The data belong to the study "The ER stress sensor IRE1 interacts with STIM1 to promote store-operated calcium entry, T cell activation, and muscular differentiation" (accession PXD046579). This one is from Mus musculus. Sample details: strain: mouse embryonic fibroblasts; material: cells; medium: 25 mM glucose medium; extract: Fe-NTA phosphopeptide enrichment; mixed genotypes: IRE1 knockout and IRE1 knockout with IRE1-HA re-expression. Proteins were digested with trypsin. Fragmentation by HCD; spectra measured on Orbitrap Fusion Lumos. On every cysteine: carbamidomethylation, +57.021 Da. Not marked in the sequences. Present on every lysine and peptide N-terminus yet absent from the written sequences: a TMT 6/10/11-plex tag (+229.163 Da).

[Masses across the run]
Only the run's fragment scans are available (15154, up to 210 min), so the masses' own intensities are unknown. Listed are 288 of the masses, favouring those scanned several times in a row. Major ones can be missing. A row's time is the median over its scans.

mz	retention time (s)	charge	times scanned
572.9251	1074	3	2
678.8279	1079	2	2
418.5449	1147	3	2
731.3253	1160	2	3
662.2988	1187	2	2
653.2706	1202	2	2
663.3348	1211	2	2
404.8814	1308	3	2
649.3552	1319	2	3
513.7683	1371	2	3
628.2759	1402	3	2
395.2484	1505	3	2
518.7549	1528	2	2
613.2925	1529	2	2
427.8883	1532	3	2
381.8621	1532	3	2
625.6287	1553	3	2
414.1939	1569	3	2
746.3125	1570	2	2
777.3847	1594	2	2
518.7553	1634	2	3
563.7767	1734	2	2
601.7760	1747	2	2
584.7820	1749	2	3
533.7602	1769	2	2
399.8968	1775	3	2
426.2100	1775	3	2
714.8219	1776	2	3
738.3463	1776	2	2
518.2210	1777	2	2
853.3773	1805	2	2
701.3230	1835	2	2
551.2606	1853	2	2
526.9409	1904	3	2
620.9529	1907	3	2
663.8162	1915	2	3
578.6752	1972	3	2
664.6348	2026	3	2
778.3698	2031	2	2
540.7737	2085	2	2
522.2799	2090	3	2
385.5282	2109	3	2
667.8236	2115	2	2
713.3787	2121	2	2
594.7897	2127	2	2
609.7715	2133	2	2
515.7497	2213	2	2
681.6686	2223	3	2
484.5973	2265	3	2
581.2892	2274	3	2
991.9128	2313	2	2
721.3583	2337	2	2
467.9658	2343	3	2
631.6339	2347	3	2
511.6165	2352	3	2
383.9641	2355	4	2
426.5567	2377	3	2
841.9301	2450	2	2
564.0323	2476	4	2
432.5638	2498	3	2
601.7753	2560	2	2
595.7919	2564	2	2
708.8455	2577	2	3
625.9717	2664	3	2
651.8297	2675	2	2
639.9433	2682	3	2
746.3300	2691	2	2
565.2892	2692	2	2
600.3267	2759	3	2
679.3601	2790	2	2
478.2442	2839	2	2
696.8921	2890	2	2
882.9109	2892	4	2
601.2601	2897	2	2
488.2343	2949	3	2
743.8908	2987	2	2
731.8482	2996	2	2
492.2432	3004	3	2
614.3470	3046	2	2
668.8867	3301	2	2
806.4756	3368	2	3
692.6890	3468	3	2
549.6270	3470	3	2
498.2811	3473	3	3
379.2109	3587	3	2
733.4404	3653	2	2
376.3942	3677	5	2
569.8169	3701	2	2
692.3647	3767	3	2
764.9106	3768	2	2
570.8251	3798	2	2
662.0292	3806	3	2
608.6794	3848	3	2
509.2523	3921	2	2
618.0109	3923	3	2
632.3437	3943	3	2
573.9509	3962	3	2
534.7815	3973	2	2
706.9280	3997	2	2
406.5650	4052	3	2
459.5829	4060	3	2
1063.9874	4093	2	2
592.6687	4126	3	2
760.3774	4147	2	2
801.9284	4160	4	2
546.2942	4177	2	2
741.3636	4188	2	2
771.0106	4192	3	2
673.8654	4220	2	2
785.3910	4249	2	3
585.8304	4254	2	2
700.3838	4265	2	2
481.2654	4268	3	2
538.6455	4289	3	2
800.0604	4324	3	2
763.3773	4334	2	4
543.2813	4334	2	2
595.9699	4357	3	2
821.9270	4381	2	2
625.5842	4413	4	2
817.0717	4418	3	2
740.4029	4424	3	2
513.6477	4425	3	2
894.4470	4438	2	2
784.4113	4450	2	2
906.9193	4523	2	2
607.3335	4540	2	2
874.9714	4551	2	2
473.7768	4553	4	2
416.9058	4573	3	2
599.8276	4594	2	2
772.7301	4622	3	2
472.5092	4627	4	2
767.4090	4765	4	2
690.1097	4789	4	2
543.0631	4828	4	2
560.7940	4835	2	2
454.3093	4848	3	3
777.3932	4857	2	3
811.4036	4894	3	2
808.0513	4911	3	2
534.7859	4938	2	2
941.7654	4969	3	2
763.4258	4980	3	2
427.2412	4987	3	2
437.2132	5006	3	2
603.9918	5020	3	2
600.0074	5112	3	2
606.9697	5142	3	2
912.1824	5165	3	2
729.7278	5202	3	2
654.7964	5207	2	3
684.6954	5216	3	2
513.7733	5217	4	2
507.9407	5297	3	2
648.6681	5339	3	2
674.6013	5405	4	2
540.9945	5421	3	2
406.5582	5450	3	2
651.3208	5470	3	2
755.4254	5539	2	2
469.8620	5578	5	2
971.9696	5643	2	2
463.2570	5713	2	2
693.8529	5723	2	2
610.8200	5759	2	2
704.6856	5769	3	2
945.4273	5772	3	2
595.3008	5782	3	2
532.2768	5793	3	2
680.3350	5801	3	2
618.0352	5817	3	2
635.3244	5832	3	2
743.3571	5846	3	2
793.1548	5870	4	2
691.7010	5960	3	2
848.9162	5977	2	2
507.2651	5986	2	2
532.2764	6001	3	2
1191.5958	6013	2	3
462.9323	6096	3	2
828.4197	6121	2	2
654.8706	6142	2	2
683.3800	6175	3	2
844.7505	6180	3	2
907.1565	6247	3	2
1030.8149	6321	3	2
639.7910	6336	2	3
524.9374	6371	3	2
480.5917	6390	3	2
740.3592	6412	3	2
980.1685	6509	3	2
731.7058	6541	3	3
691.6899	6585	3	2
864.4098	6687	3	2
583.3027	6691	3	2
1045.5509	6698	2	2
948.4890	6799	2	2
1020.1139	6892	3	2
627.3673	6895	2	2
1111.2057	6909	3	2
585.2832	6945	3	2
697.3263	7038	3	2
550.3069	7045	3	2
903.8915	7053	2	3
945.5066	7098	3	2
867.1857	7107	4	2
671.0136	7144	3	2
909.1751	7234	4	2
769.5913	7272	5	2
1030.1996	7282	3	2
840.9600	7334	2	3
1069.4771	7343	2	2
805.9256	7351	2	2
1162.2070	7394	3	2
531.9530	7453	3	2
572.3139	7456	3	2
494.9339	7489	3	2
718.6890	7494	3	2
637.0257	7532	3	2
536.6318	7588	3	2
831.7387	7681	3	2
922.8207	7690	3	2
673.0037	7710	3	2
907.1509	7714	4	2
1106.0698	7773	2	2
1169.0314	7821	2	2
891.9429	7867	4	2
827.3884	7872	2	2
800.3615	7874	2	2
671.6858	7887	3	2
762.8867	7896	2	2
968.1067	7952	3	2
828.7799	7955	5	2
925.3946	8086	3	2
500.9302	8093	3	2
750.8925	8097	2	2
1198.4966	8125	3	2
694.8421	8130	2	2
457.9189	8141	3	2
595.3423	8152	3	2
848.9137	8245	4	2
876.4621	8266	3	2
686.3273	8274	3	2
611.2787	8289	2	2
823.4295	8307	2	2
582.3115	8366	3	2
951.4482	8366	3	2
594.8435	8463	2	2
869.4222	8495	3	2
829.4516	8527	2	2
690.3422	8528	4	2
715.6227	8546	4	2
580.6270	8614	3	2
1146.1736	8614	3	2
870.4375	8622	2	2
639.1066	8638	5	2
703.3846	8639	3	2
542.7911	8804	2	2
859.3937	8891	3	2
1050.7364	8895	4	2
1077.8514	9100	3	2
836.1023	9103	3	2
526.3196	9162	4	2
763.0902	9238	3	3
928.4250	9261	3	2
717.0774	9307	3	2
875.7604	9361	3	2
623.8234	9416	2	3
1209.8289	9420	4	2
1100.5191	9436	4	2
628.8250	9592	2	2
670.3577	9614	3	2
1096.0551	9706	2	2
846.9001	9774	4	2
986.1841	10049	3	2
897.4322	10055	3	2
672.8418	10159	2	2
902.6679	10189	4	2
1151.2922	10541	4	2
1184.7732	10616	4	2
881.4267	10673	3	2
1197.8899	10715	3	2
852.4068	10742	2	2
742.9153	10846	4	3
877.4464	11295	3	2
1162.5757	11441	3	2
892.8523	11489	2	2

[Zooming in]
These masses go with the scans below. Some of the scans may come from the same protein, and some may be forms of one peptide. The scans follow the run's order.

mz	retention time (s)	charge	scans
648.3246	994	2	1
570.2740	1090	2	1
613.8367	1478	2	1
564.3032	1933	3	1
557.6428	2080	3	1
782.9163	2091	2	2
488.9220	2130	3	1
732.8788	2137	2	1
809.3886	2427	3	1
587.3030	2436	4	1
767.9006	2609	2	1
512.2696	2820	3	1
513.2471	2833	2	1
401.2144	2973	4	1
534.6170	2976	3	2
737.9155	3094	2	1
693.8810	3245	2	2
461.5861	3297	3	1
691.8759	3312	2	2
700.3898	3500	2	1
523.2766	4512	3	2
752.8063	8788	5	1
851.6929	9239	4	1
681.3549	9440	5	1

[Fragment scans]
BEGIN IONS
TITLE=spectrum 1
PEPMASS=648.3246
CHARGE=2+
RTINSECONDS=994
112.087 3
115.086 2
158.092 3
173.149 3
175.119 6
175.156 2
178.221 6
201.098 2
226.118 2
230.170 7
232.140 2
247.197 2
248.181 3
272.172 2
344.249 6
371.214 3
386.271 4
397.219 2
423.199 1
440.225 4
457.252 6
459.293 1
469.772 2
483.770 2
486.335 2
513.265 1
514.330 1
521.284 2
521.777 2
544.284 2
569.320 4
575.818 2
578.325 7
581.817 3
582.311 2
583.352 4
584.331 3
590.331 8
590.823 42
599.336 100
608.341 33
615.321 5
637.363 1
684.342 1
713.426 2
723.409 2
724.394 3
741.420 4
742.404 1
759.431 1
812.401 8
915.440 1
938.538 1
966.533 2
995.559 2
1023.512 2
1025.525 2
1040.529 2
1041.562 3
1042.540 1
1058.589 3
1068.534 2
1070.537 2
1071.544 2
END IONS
Sequence: RGAS[Phospho]ASPQGR, near certain, 98%
Source protein: Serine/arginine repetitive matrix protein 1 (Srrm1, Q52KI8)
Interpreted peaks: parent-98^2 (599.336); y9-98 (812.401); cleaved tag (230.170); y1 (175.119); y4 (457.252); y6 (615.321); b1 (386.271); b4-98 (583.352); b6-98 (741.420); y4-17 (440.225); Imm-R-17 (112.087); b6-98^2 (371.214); y1-17 (158.092); int(PQ) (226.118); a3 (486.335); b8-98^2 (483.770); b8-98 (966.533); y2 (232.140); y5 (544.284); y7-98 (684.342); b3 (514.330)

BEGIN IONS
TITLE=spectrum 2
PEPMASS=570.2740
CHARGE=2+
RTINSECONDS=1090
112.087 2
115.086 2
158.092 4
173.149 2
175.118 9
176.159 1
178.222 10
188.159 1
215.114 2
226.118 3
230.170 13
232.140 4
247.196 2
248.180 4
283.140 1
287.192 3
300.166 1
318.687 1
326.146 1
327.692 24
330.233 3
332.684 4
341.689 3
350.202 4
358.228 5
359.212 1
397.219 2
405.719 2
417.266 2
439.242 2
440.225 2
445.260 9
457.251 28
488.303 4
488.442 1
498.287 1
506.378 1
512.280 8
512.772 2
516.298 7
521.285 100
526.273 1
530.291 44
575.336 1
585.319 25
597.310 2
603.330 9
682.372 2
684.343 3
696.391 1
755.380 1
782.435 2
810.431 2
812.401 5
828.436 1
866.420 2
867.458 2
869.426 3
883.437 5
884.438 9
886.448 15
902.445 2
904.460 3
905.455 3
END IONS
Compared with scan 1, the neutral mass is about 156.10 Da lighter. Shared peaks include scan 1's y1, y2 and y4. Moved by the same mass: scan 1's b3 to 358.228 (b2 here).
Sequence: GASAS[Phospho]PQGR, near certain, 99%
Source protein: Serine/arginine repetitive matrix protein 1 (Srrm1, Q52KI8)
Interpreted peaks: parent-98^2 (521.285); y4 (457.251); b5-98 (585.319); cleaved tag (230.170); b3 (445.260); y1 (175.118); b4 (516.298); b2 (358.228); y2 (232.140); y1-17 (158.092); a4 (488.303); int(PQ) (226.118); y7-98 (684.343); a2 (330.233); b1 (287.192); y4-17 (440.225); y4-18 (439.242); b7-98 (810.431); Imm-R-17 (112.087); a3 (417.266); b8-98 (867.458); y6-98 (597.310); y2-17 (215.114); b6-98 (682.372); y5-98 (526.273); y8-98 (755.380); b4-18 (498.287); int(PQG) (283.140)

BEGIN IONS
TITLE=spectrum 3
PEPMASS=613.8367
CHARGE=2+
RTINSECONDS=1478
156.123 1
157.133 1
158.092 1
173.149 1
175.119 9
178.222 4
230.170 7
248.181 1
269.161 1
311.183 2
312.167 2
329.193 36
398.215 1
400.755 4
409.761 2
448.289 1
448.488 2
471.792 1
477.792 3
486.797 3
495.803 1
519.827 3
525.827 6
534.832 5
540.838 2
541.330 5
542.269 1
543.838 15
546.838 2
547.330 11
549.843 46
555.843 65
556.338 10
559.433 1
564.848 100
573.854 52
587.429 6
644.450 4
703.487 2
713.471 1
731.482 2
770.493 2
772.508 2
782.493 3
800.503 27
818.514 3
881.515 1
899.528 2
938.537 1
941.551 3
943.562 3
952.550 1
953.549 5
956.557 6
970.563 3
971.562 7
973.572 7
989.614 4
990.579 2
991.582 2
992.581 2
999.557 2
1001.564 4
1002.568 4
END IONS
Sequence: KGSS[Phospho]PGR, near certain, 99%
Source protein: Serine/arginine repetitive matrix protein 1 (Srrm1, Q52KI8)
Interpreted peaks: parent-98^2 (564.848); y3 (329.193); b4-98 (800.503); y1 (175.119); cleaved tag (230.170); b1 (587.429); b4-98^2 (400.755); b2 (644.450); b6-98^2 (477.792); y3-17 (312.167); a3 (703.487); b3 (731.482); y3-18 (311.183); a1 (559.433); y1-17 (158.092); b3-18 (713.471); y4-98 (398.215); y6-98 (542.269)

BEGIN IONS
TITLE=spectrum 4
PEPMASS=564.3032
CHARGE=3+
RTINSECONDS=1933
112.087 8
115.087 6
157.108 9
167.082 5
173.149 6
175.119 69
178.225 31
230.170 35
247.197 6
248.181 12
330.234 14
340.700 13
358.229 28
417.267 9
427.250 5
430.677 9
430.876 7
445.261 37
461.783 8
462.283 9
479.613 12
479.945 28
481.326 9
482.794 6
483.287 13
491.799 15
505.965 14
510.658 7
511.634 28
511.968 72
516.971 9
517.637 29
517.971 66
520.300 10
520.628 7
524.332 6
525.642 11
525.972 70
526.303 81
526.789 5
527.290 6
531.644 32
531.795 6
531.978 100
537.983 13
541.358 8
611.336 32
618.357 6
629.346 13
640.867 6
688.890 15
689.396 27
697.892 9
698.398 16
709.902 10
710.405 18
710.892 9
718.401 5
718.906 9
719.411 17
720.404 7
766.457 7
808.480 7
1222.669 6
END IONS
Sequence: QSPSPS[Phospho]TRPIRR, toss-up, 55% or QSPSPST[Phospho]RPIRR, long shot, 20% or QSPS[Phospho]PSTRPIRR, long shot, 15%
The peaks do not settle the modification site.
Source protein: Serine/arginine repetitive matrix protein 1 (Srrm1, Q52KI8)
Interpreted peaks (top candidate): y1 (175.119); b2 (445.261); cleaved tag (230.170); b4-18 (611.336); parent-98^3 (531.644); b1 (358.229); a1 (330.234); b4 (629.346); b11-98^2 (709.902); a2 (417.267); y1-18 (157.108); y4 (541.358); Imm-R-17 (112.087); y11-98^2 (618.357); b8-98^2 13C (527.290); y8-98^2 (482.794); y4-17 (524.332); b2-18 (427.250); b8-98^2 (526.789)

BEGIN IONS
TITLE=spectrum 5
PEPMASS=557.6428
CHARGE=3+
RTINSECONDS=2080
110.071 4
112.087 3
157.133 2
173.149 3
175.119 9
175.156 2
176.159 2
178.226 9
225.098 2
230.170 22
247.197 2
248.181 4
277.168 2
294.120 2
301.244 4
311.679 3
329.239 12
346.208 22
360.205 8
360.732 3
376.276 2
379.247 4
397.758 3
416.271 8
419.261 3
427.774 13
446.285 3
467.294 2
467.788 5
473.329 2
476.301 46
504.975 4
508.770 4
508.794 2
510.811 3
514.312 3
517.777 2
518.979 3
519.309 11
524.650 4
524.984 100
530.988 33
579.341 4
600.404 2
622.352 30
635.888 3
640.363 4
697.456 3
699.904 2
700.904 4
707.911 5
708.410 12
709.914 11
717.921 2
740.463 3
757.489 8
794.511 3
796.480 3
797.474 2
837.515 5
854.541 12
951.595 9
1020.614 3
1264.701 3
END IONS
Sequence: VSHS[Phospho]PPPKQR, near certain, 99%
Source protein: Serine/arginine repetitive matrix protein 1 (Srrm1, Q52KI8)
Interpreted peaks: parent-98^3 (524.984); y6^2 (476.301); b4-98 (622.352); cleaved tag (230.170); y5^2 (427.774); y5 (854.541); b1 (329.239); y1 (175.119); y6 (951.595); y4 (757.489); b5-98^2 (360.205); b2 (416.271); y6-17^2 (467.788); y5-17 (837.515); a1 (301.244); Imm-H (110.071); y4^2 (379.247); y8-98^2 (579.341); y5-17^2 (419.261); y4-17 (740.463); b4-98^2 (311.679); y7-98 (1020.614); Imm-R-17 (112.087); b8-98^2 (635.888); y7-98^2 (510.811); int(SH) (225.098); b3^2 (277.168)

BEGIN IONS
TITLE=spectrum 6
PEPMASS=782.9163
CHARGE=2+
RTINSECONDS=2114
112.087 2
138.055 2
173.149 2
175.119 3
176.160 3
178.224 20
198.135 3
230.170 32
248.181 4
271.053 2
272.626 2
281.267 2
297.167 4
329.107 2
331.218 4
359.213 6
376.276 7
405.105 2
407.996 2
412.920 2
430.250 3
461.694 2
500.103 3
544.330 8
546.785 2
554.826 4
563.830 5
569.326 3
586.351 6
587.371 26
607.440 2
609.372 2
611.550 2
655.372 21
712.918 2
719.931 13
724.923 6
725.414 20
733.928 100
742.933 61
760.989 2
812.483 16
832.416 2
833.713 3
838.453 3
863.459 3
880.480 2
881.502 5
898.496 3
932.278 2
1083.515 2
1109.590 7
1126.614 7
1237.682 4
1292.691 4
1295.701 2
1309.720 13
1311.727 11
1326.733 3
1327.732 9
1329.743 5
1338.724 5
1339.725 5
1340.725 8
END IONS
Sequence: EARS[Phospho]PQPNK, near certain, 99%
Source protein: Serine/arginine repetitive matrix protein 1 (Srrm1, Q52KI8)
Interpreted peaks: parent-98^2 (733.928); cleaved tag (230.170); y3 (587.371); b4-98 (655.372); y5 (812.483); y1 (376.276); b1 (359.213); b3 (586.351); y6-98 (881.502); a1 (331.218); y8-98^2 (554.826); b2 (430.250); b3-17 (569.326); b6-98 (880.480); Imm-R-17 (112.087)

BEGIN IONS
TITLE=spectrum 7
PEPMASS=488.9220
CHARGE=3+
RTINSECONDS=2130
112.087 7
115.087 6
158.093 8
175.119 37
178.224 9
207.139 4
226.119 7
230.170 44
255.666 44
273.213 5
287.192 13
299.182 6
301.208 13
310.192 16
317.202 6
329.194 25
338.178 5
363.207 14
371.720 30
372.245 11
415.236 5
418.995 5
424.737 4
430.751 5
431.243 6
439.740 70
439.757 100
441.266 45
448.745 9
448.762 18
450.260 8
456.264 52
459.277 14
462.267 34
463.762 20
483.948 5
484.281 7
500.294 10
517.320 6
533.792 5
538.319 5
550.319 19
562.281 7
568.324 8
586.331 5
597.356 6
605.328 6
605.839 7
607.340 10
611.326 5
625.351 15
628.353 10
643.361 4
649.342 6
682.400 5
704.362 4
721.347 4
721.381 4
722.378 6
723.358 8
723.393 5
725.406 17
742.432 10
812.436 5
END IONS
Sequence: AAS[Phospho]PSPQSVRR, near certain, 98%
Source protein: Serine/arginine repetitive matrix protein 1 (Srrm1, Q52KI8)
Interpreted peaks: parent-98^3 (456.264); b3-98 (441.266); cleaved tag (230.170); y1 (175.119); y6^2 (371.720); y8^2 (463.762); y6-17 (725.406); b5-98 (625.351); y6-17^2 (363.207); b1 (301.208); b2 (372.245); y5-17 (628.353); y4-17 (500.294); y6 (742.432); y1-17 (158.093); int(PQSVR) (568.324); Imm-R-17 (112.087); y4 (517.320); a1 (273.213); y10-98^2 (533.792); y7-17 (812.436); y7^2 (415.236); b4-98 (538.319)

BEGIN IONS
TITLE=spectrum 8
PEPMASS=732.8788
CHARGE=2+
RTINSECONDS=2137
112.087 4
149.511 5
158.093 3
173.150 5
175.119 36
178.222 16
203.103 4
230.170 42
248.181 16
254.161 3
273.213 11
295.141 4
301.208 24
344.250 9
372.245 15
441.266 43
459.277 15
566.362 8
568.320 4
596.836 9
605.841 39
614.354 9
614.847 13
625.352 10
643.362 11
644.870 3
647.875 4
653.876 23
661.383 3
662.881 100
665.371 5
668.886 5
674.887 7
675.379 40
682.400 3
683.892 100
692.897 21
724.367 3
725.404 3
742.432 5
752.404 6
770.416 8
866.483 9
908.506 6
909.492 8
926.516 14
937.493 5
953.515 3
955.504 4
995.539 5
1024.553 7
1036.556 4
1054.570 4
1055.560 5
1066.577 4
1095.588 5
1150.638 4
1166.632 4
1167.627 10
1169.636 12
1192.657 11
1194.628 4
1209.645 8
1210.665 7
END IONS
The same neutral mass as scan 7, in a different charge state and at about the same time. Recurring here: scan 7's b1, b2, y1 and y6.
Sequence: AAS[Phospho]PSPQSVRR, very likely, 90% or AASPS[Phospho]PQSVRR, long shot, 5%
The peaks do not settle the modification site.
Source protein: Serine/arginine repetitive matrix protein 1 (Srrm1, Q52KI8)
Interpreted peaks (top candidate): parent-98^2 (683.892); b3-98 (441.266); cleaved tag (230.170); y1 (175.119); b1 (301.208); b2 (372.245); y8 (926.516); a1 (273.213); b10-98 (1192.657); b5-98 (625.352); a2 (344.250); b10-98^2 (596.836); y8-17 (909.492); y8-18 (908.506); y9-98 (995.539); y6 (742.432); b8-98 (937.493); b9-98 (1036.556); Imm-R-17 (112.087); y10-98 (1066.577); int(PQSVR) (568.320); y6-17 (725.404); parent-17^2 (724.367); y1-17 (158.093)

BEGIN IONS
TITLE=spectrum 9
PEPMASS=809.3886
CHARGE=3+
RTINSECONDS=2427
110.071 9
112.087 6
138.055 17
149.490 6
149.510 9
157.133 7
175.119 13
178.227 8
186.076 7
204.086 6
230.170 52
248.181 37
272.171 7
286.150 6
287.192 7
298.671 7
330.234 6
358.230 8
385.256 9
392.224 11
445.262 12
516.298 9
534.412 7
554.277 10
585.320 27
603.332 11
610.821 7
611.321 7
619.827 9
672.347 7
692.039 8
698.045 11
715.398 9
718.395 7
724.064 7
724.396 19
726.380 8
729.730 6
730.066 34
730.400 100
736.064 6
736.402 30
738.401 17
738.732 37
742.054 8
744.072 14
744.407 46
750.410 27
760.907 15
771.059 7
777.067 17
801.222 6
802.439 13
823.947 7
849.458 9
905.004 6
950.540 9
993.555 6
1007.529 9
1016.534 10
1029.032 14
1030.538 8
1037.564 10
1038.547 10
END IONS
Sequence: GASAS[Phospho]PQGRQS[Phospho]PSPSTRPIR, long shot, 25% or GASAS[Phospho]PQGRQSPS[Phospho]PSTRPIR, long shot, 25% or GASAS[Phospho]PQGRQSPSPS[Phospho]TRPIR, long shot, 20% or GASAS[Phospho]PQGRQSPSPST[Phospho]RPIR, long shot, 10% or none of these, long shot, 20%
The peaks do not settle the modification site.
Source protein: Serine/arginine repetitive matrix protein 1 (Srrm1, Q52KI8), if the peptide is right
Interpreted peaks (top candidate): cleaved tag (230.170); b5-98 (585.320); y1 (175.119); b3 (445.262); y3 (385.256); b4 (516.298); b2 (358.230); b1 (287.192); Imm-R-17 (112.087); y9-17 (993.555); a2 (330.234)

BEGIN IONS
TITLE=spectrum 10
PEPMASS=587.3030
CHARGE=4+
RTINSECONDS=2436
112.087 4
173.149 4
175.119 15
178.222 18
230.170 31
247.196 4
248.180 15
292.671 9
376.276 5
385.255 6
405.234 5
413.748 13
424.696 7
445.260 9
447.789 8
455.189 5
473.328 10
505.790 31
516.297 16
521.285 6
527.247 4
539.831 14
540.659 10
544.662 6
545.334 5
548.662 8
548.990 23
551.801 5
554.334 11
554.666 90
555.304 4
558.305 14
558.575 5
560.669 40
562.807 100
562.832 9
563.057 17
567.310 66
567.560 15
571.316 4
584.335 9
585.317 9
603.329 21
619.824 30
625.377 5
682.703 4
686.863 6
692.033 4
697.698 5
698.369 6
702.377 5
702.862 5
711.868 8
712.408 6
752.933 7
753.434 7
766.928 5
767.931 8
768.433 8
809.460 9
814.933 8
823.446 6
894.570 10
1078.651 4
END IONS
Against scan 2, this peptide measures about 1206.65 Da heavier. Shared peaks include that scan's b3, b4 and y1.
Sequence: GASASPQGRQS[Phospho]PSPSTRPIR, very likely, 90%
Source protein: Serine/arginine repetitive matrix protein 1 (Srrm1, Q52KI8)
Interpreted peaks: parent-98^4 (562.807); y9^2 (505.790); cleaved tag (230.170); b11-98^2 (619.824); b5 (603.329); parent-98^4 13C (563.057); b4 (516.297); y1 (175.119); y7^2 (413.748); y7-17 (809.460); b3 (445.260); b10^2 (585.317); b13-98^2 (711.868); y15-98^2 (823.446); b9^2 (521.285); y3 (385.255); y6-17 (712.408); y5-17 (625.377); y7-17^2 (405.234); Imm-R-17 (112.087)

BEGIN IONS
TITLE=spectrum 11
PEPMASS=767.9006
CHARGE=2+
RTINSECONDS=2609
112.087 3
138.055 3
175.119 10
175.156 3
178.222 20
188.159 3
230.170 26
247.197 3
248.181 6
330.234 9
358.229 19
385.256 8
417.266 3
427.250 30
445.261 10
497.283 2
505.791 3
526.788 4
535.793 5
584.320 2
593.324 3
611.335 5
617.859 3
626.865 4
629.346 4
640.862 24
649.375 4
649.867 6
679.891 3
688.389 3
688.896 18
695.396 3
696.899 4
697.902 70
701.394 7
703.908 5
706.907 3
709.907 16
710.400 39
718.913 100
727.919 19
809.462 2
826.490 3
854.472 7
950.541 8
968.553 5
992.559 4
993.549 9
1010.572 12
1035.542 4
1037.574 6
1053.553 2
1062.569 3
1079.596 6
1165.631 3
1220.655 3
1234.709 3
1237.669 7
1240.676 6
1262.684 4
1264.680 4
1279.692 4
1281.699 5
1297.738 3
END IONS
Compared with scan 10, this peptide measures about 811.40 Da lighter. Recurring here: that scan's y1, y3 and y9^2.
Sequence: QS[Phospho]PSPSTRPIR, very likely, 95%
Source protein: Serine/arginine repetitive matrix protein 1 (Srrm1, Q52KI8)
Interpreted peaks: parent-98^2 (718.913); b2-98 (427.250); cleaved tag (230.170); b1 (358.229); y9 (1010.572); y1 (175.119); a1 (330.234); y9-17 (993.549); y3 (385.256); y10-98 (1079.596); b4-98 (611.335); b8-98^2 (526.788); y9-18 (992.559); y7 (826.490); y9^2 (505.791); Imm-R-17 (112.087); y7-17 (809.462); y9-17^2 (497.283)

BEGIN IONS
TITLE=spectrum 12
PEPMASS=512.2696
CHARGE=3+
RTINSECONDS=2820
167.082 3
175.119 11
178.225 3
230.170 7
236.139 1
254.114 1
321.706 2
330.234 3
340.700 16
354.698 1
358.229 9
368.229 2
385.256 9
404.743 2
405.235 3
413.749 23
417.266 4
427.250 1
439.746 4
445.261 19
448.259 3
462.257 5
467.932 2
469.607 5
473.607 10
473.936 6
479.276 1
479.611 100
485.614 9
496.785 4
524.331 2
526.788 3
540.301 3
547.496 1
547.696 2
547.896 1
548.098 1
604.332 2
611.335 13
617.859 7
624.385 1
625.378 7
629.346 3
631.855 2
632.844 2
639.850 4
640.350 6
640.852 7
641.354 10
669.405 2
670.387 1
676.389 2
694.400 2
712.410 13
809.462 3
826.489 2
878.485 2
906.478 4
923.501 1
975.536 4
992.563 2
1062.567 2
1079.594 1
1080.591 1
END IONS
The same neutral mass as scan 11, in a different charge state, but 4 min later. A modification may sit on another residue here, which would move the fragments between the two sites. Shared peaks include scan 11's b1, y1, y3 and y7.
Sequence: QSPS[Phospho]PSTRPIR, near certain, 99%
Source protein: Serine/arginine repetitive matrix protein 1 (Srrm1, Q52KI8)
Interpreted peaks: parent-98^3 (479.611); y7^2 (413.749); b2 (445.261); y6-17 (712.410); b4-98 (611.335); y1 (175.119); b1 (358.229); y3 (385.256); cleaved tag (230.170); y5-17 (625.378); y9-98^2 (496.785); a2 (417.266); y7-17^2 (405.235); y8-98^2 (448.259); a1 (330.234); y10-98^2 (540.301); y7-17 (809.462); b8-98^2 (526.788); b10-98^2 (631.855); y9-98 (992.563); y3-17 (368.229); y7-18^2 (404.743); y5^2 (321.706); y4-17 (524.331); y7 (826.489); b2-18 (427.250); y10-98 13C (1080.591); y10-98 (1079.594)

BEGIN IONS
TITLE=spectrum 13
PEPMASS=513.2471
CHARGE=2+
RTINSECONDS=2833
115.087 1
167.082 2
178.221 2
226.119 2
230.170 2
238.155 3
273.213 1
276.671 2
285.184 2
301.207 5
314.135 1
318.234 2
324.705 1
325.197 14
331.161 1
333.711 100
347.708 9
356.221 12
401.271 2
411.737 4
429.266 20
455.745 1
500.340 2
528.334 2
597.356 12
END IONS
Sequence: AQVS[Phospho]PQS, very likely, 95%
Source protein: Serine/arginine repetitive matrix protein 1 (Srrm1, Q52KI8)
Interpreted peaks: b2 (429.266); b4-98 (597.356); b1 (301.207); b3 (528.334); a3 (500.340); cleaved tag (230.170); a2 (401.271); y3 (331.161); y3-17 (314.135); a1 (273.213)

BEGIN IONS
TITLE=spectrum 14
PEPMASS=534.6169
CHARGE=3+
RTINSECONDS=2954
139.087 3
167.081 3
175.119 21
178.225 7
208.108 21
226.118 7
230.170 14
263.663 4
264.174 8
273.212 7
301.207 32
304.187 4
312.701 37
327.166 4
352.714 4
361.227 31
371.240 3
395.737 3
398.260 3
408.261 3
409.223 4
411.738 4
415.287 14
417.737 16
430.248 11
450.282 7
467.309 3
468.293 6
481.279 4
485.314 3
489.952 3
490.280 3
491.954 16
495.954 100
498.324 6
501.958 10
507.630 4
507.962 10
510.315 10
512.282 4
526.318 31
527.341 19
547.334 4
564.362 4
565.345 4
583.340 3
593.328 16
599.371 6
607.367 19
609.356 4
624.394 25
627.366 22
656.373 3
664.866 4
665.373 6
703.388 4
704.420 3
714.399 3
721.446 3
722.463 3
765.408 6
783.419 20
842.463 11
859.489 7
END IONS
Sequence: APQTSS[Phospho]PPPVRR, near certain, 99%
Source protein: Serine/arginine repetitive matrix protein 1 (Srrm1, Q52KI8)
Interpreted peaks: y5^2 (312.701); b1 (301.207); b3 (526.318); y6^2 (361.227); y5 (624.394); b4 (627.366); y1 (175.119); b6-98 (783.419); y5-17 (607.367); y4 (527.341); cleaved tag (230.170); y4-17 (510.315); parent-98^3 (501.958); y4^2 (264.174); a1 (273.212); int(PPVR) (450.282); int(PQ) (226.118); a4 (599.371); b11-98^2 (665.373); a3 (498.324); int(PQT) (327.166); y6-17^2 (352.714); b4-18 (609.356); y5-17^2 (304.187); int(PPPVR) (547.334); b5 (714.399); y7-98^2 (395.737); y6 (721.446); y6-17 (704.420); b2 (398.260)

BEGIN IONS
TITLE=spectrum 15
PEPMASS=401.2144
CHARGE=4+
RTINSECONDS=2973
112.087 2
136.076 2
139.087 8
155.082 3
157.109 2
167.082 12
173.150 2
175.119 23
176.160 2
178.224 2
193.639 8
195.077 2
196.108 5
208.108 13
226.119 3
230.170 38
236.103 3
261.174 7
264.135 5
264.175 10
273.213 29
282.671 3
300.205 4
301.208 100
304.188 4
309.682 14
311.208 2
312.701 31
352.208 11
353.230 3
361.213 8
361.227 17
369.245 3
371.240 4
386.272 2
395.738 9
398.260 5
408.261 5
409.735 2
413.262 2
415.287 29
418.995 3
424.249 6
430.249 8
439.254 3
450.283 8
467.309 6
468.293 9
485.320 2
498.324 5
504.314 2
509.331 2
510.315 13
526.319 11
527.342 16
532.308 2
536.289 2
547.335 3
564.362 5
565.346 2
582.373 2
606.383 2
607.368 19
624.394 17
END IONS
The same neutral mass as scan 14, in a different charge state and at about the same time. The peaks in common include that scan's b2, b3, y1, y4, y4^2, y5, y5^2 and y6^2.
Sequence: APQTSS[Phospho]PPPVRR, very likely, 95%
Source protein: Serine/arginine repetitive matrix protein 1 (Srrm1, Q52KI8)
Interpreted peaks: b1 (301.208); cleaved tag (230.170); y5^2 (312.701); a1 (273.213); y1 (175.119); y5-17 (607.368); y5 (624.394); y6^2 (361.227); y4 (527.342); y4-17 (510.315); b3 (526.319); y4^2 (264.175); y7-98^2 (395.738); int(PPVR) (450.283); a3 (498.324); b2 (398.260); y5-17^2 (304.188); int(PQ) (226.119); int(PVR) (353.230); int(PPPVR) (547.335); y8-98^2 (439.254); Imm-R-17 (112.087); y4-18 (509.331); y3-17 (413.262); y1-18 (157.109)

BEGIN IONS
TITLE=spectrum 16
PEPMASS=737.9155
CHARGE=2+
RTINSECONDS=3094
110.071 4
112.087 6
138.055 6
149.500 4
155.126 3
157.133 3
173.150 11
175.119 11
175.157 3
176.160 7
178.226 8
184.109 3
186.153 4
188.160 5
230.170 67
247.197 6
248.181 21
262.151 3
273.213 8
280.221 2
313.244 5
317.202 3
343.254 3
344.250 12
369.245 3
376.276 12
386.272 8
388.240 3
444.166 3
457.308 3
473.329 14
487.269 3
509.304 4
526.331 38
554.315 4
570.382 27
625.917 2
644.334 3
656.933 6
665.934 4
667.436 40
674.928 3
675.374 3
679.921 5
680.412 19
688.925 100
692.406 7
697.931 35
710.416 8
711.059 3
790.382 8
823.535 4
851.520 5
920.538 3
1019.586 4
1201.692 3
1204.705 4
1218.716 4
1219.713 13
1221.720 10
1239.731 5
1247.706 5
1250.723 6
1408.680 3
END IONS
Sequence: RAS[Phospho]PSPPPK, near certain, 98%
Source protein: Serine/arginine repetitive matrix protein 1 (Srrm1, Q52KI8)
Interpreted peaks: parent-98^2 (688.925); cleaved tag (230.170); y4 (667.436); b3-98 (526.331); y3 (570.382); y2 (473.329); y1 (376.276); b5-18 (790.382); b5-98 (710.416); b1 (386.272); Imm-R-17 (112.087); y6 (851.520); y7-98 (920.538); b2 (457.308)

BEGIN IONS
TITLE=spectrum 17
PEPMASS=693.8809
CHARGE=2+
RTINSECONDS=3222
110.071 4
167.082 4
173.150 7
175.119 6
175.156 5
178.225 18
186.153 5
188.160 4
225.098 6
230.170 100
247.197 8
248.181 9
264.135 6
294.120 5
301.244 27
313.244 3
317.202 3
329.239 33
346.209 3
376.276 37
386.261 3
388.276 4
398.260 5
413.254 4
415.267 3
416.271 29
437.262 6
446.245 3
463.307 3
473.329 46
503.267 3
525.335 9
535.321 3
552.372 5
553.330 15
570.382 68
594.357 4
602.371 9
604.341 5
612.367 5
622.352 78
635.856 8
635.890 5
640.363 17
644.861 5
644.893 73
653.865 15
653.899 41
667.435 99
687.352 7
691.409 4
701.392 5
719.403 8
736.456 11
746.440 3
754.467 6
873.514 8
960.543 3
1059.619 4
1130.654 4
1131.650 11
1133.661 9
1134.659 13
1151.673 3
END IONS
Against scan 5, this peptide measures about 284.16 Da lighter. The peaks in common include that scan's b1 and b2. Shifted by that mass: scan 5's y4 to 473.329 (y2 here), y5 to 570.382 (y3 here), y6 to 667.435 (y4 here).
Sequence: VSHS[Phospho]PPPK, near certain, 99%
Source protein: Serine/arginine repetitive matrix protein 1 (Srrm1, Q52KI8)
Interpreted peaks: cleaved tag (230.170); y4 (667.435); b4-98 (622.352); parent-98^2 (644.893); y3 (570.382); y2 (473.329); y1 (376.276); b1 (329.239); b2 (416.271); a1 (301.244); b3 (553.330); y5-98 (736.456); a3 (525.335); b5-98 (719.403); y6-98 (873.514); y6-98^2 (437.262); int(SH) (225.098); y3-18 (552.372); b2-18 (398.260); a2 (388.276); Imm-H (110.071); b3-18 (535.321); y7-98 (960.543)

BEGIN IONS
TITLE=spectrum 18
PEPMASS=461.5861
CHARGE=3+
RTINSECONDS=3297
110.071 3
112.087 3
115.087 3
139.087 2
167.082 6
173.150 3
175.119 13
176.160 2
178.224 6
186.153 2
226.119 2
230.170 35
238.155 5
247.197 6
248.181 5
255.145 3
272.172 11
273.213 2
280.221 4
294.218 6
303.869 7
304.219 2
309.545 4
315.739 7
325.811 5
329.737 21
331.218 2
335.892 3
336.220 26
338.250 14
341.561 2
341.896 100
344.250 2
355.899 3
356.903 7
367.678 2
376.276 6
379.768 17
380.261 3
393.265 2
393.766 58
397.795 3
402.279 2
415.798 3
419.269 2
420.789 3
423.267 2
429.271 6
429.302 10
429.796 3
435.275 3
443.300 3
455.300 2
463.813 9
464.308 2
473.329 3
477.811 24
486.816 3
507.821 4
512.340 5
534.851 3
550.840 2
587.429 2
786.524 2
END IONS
Sequence: KAQVS[Phospho]PQS, very likely, 90%
Source protein: Serine/arginine repetitive matrix protein 1 (Srrm1, Q52KI8)
Interpreted peaks: b3^2 (393.766); cleaved tag (230.170); b5-98^2 (477.811); b2^2 (329.737); b1^2 (294.218); b4^2 (443.300); b1 (587.429); b3 (786.524)

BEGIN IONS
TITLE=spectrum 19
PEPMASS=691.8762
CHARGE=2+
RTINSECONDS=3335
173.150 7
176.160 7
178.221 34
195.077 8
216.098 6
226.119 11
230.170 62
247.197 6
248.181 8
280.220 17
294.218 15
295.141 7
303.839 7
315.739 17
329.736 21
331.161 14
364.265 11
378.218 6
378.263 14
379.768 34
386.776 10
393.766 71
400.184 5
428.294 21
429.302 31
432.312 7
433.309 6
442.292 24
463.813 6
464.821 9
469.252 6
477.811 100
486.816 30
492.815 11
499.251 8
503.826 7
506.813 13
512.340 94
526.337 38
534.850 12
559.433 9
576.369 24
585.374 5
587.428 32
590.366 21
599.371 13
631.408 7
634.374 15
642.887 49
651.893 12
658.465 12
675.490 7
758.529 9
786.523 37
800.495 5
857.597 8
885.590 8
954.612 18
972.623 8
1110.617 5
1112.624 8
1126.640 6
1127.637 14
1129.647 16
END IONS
Compared with scan 13, the neutral mass is about 357.26 Da heavier. Recurring here: that scan's y3. Shifted by that mass: scan 13's b1 to 658.465 (b2 here), b2 to 786.523 (b3 here), b3 to 885.590 (b4 here).
Sequence: KAQVS[Phospho]PQS, near certain, 98%
Source protein: Serine/arginine repetitive matrix protein 1 (Srrm1, Q52KI8)
Interpreted peaks: b5-98^2 (477.811); cleaved tag (230.170); parent-98^2 (642.887); b6-98^2 (526.337); b3 (786.523); b1 (587.428); b7-98^2 (590.366); b5-98 (954.612); y3 (331.161); b2 (658.465); a3 (758.529); a1 (559.433); a4 (857.597); y5-98 (499.251); b4 (885.590); y2-18 (216.098); y4-98 (400.184)

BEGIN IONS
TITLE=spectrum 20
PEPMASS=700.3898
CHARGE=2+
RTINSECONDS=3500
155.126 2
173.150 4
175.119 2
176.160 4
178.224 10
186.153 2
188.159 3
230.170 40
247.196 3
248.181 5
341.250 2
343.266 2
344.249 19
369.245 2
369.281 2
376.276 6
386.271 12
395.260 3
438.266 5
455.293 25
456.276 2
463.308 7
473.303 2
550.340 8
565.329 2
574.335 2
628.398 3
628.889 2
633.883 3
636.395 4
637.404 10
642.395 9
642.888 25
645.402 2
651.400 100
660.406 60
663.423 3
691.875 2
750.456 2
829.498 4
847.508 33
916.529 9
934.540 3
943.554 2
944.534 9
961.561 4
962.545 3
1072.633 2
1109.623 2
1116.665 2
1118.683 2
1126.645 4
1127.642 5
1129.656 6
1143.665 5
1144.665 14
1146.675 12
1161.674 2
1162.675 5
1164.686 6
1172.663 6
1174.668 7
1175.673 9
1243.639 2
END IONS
Sequence: RS[Phospho]PSLSSK, very likely, 90% or RSPS[Phospho]LSSK, long shot, 5%
The peaks do not settle the modification site.
Source protein: Serine/arginine repetitive matrix protein 1 (Srrm1, Q52KI8)
Interpreted peaks (top candidate): parent-98^2 (651.400); cleaved tag (230.170); y6 (847.508); b2-98 (455.293); b1 (386.271); y7-98 (916.529); y3 (550.340); y2 (463.308); y1 (376.276); y6-18 (829.498); y4 (663.423); y5 (750.456); parent-17^2 (691.875)

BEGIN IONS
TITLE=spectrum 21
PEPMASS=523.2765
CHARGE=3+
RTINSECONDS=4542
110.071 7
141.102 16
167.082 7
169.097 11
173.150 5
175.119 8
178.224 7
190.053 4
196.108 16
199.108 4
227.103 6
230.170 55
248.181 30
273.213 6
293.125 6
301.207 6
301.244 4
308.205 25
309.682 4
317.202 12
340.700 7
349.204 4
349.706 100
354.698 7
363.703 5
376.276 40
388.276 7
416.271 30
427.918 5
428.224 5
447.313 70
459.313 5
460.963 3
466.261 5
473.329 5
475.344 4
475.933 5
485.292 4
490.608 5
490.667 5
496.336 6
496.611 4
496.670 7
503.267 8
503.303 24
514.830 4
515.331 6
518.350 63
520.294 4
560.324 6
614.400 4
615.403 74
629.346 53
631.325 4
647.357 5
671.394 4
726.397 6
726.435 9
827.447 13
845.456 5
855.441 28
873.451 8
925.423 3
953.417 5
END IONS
Sequence: SVSGS[Phospho]PEPAAK, near certain, 99%
Source protein: Serine/arginine repetitive matrix protein 1 (Srrm1, Q52KI8)
Interpreted peaks: y4 (615.403); y2 (447.313); y3 (518.350); cleaved tag (230.170); b5-98 (629.346); y1 (376.276); b2 (416.271); b7-98 (855.441); y4^2 (308.205); b3 (503.303); int(PA-28) (141.102); b1 (317.202); int(PA) (169.097); y5-18 (726.435); a2 (388.276); b6-98 (726.397); int(PE) (227.103); b4 (560.324); b7 (953.417); int(PE-28) (199.108); b3-18 (485.292); a7 (925.423)

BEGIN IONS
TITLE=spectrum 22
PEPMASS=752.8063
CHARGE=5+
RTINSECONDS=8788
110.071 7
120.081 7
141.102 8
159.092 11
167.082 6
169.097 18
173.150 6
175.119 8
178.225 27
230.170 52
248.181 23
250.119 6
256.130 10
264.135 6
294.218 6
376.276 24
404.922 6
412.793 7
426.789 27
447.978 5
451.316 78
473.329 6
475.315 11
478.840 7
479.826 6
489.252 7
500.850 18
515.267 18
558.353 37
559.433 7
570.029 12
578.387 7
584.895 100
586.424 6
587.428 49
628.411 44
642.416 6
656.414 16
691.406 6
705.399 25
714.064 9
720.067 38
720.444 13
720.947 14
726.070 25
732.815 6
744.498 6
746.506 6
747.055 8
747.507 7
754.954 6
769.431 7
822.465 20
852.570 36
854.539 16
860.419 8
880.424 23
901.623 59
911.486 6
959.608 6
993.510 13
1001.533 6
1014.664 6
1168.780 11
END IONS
Sequence: KPPAPPS[Phospho]PVQSQS[Phospho]PSTNWSPAVPAKK, likely, 70% or KPPAPPS[Phospho]PVQS[Phospho]QSPSTNWSPAVPAKK, long shot, 10% or KPPAPPS[Phospho]PVQSQSPS[Phospho]TNWSPAVPAKK, long shot, 5% or none of these, long shot, 15%
The peaks do not settle the modification site.
Source protein: Serine/arginine repetitive matrix protein 1 (Srrm1, Q52KI8)
Interpreted peaks (top candidate): y7^2 (584.895); y4^2 (451.316); y4 (901.623); cleaved tag (230.170); b1 (587.428); y8^2 (628.411); b7-98^2 (558.353); b4 (852.570); b4^2 (426.789); b9^2 (705.399); y1 (376.276); int(PA) (169.097); y5^2 (500.850); b9-98^2 (656.414); b10-98^2 13C (720.947); b10-98^2 (720.444); y7 (1168.780); b5^2 (475.315); Imm-W (159.092); int(SPA) (256.130); int(PA-28) (141.102); b10^2 (769.431); a1 (559.433); b13-98^2 (911.486); b1^2 (294.218)

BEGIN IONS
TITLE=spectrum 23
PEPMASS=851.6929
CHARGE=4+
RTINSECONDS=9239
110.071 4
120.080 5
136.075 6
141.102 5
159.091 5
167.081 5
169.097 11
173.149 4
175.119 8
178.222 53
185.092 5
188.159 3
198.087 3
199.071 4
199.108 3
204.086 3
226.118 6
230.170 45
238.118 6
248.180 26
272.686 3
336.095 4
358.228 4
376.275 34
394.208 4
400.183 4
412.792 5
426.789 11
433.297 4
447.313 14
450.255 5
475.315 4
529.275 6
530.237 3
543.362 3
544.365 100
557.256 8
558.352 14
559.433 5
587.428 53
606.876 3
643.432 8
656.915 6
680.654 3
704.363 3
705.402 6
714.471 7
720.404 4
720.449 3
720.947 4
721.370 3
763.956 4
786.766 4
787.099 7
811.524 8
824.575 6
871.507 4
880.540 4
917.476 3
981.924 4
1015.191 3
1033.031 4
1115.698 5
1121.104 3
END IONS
Sequence: KPPAPPS[Phospho]PVQSQSPSTNWS[Phospho]PAVPAK isolated at M+1, very likely, 90%
Source protein: Serine/arginine repetitive matrix protein 1 (Srrm1, Q52KI8)
Interpreted peaks: y3 (544.365); b1 (587.428); cleaved tag (230.170); y1 (376.275); y2 (447.313); b7-98^2 (558.352); int(PA) (169.097); b4^2 (426.789); y6 (811.524); y4 (643.432); y5 (714.471); b9^2 (705.402); a1 (559.433); int(SP-18) (167.081); Imm-W (159.091); int(PA-28) (141.102); int(SP) (185.092); b7-98 (1115.698); b13-98^2 (871.507); y7-98 (880.540); int(S[Phospho]PA) (336.095); b11-98^2 (763.956); b5^2 (475.315); int(SQSP) (400.183); b10-98^2 13C (720.947); b10-98^2 (720.449); b8-98^2 (606.876); y3^2 (272.686)

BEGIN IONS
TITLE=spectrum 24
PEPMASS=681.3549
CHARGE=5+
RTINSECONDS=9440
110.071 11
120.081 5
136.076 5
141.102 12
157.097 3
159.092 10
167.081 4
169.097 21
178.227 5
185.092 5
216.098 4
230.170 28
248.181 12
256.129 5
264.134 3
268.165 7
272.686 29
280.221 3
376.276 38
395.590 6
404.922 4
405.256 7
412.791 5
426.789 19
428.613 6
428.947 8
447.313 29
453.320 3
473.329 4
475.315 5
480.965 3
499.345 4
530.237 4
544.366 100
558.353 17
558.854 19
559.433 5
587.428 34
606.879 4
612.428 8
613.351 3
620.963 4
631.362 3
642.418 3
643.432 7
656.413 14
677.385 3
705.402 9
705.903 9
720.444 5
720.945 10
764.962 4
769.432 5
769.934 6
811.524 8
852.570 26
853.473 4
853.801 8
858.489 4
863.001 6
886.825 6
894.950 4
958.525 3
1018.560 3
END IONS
Sequence: KPPAPPS[Phospho]PVQSQSPSTNWS[Phospho]PAVPAK, toss-up, 50% or KPPAPPS[Phospho]PVQSQS[Phospho]PSTNWSPAVPAK, long shot, 35% or KPPAPPS[Phospho]PVQSQSPS[Phospho]TNWSPAVPAK, long shot, 5%
The peaks do not settle the modification site.
Source protein: Serine/arginine repetitive matrix protein 1 (Srrm1, Q52KI8)
Interpreted peaks (top candidate): y3 (544.366); y1 (376.276); b1 (587.428); y2 (447.313); y3^2 (272.686); cleaved tag (230.170); b4 (852.570); int(PA) (169.097); b7-98^2 13C (558.854); b4^2 (426.789); b7-98^2 (558.353); b9-98^2 (656.413); int(PA-28) (141.102); Imm-W (159.092); b9^2 13C (705.903); b9^2 (705.402); y6 (811.524); int(PAV) (268.165); y4 (643.432); b10^2 13C (769.934); int(SP) (185.092); a1 (559.433); b10-98^2 (720.444); b10^2 (769.432); b5^2 (475.315); b8-98^2 (606.879); int(QS) (216.098); int(SP-18) (167.081); int(SP-28) (157.097)

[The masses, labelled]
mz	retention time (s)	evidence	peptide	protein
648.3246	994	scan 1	RGAS[Phospho]ASPQGR	Srrm1
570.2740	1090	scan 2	GASAS[Phospho]PQGR	Srrm1
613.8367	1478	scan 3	KGSS[Phospho]PGR	Srrm1
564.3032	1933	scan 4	QSPSPS[Phospho]TRPIRR (site uncertain)	Srrm1
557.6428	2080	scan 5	VSHS[Phospho]PPPKQR	Srrm1
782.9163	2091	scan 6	EARS[Phospho]PQPNK	Srrm1
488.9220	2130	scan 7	AAS[Phospho]PSPQSVRR	Srrm1
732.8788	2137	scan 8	AAS[Phospho]PSPQSVRR (site uncertain)	Srrm1
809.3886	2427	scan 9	GASAS[Phospho]PQGRQS[Phospho]PSPSTRPIR (only a guess)	Srrm1, if the peptide is right
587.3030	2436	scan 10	GASASPQGRQS[Phospho]PSPSTRPIR	Srrm1
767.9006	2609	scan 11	QS[Phospho]PSPSTRPIR	Srrm1
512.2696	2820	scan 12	QSPS[Phospho]PSTRPIR	Srrm1
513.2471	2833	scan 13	AQVS[Phospho]PQS	Srrm1
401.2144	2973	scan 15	APQTSS[Phospho]PPPVRR	Srrm1
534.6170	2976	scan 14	APQTSS[Phospho]PPPVRR	Srrm1
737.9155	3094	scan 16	RAS[Phospho]PSPPPK	Srrm1
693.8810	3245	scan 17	VSHS[Phospho]PPPK	Srrm1
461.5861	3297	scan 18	KAQVS[Phospho]PQS	Srrm1
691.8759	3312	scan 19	KAQVS[Phospho]PQS	Srrm1
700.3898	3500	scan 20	RS[Phospho]PSLSSK (site uncertain)	Srrm1
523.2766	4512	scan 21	SVSGS[Phospho]PEPAAK	Srrm1
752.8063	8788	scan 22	KPPAPPS[Phospho]PVQSQS[Phospho]PSTNWSPAVPAKK (site uncertain)	Srrm1
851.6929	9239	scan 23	KPPAPPS[Phospho]PVQSQSPSTNWS[Phospho]PAVPAK isolated at M+1	Srrm1
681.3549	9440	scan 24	KPPAPPS[Phospho]PVQSQSPSTNWS[Phospho]PAVPAK (site uncertain)	Srrm1

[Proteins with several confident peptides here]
- Scans 1, 2, 3, 4, 5, 6, 7, 8, 10, 11, 12, 13, 14, 15, 16, 17, 18, 19, 20, 21, 22, 23 and 24: 18 peptides of Serine/arginine repetitive matrix protein 1 (Srrm1, Q52KI8). These scans cover residues 643-651, 654-663, 671-678, 681-687, 691-699, 709-741, 777-787, 793-829 and 939-946 of its 946 residues. Scan 9 may belong here too.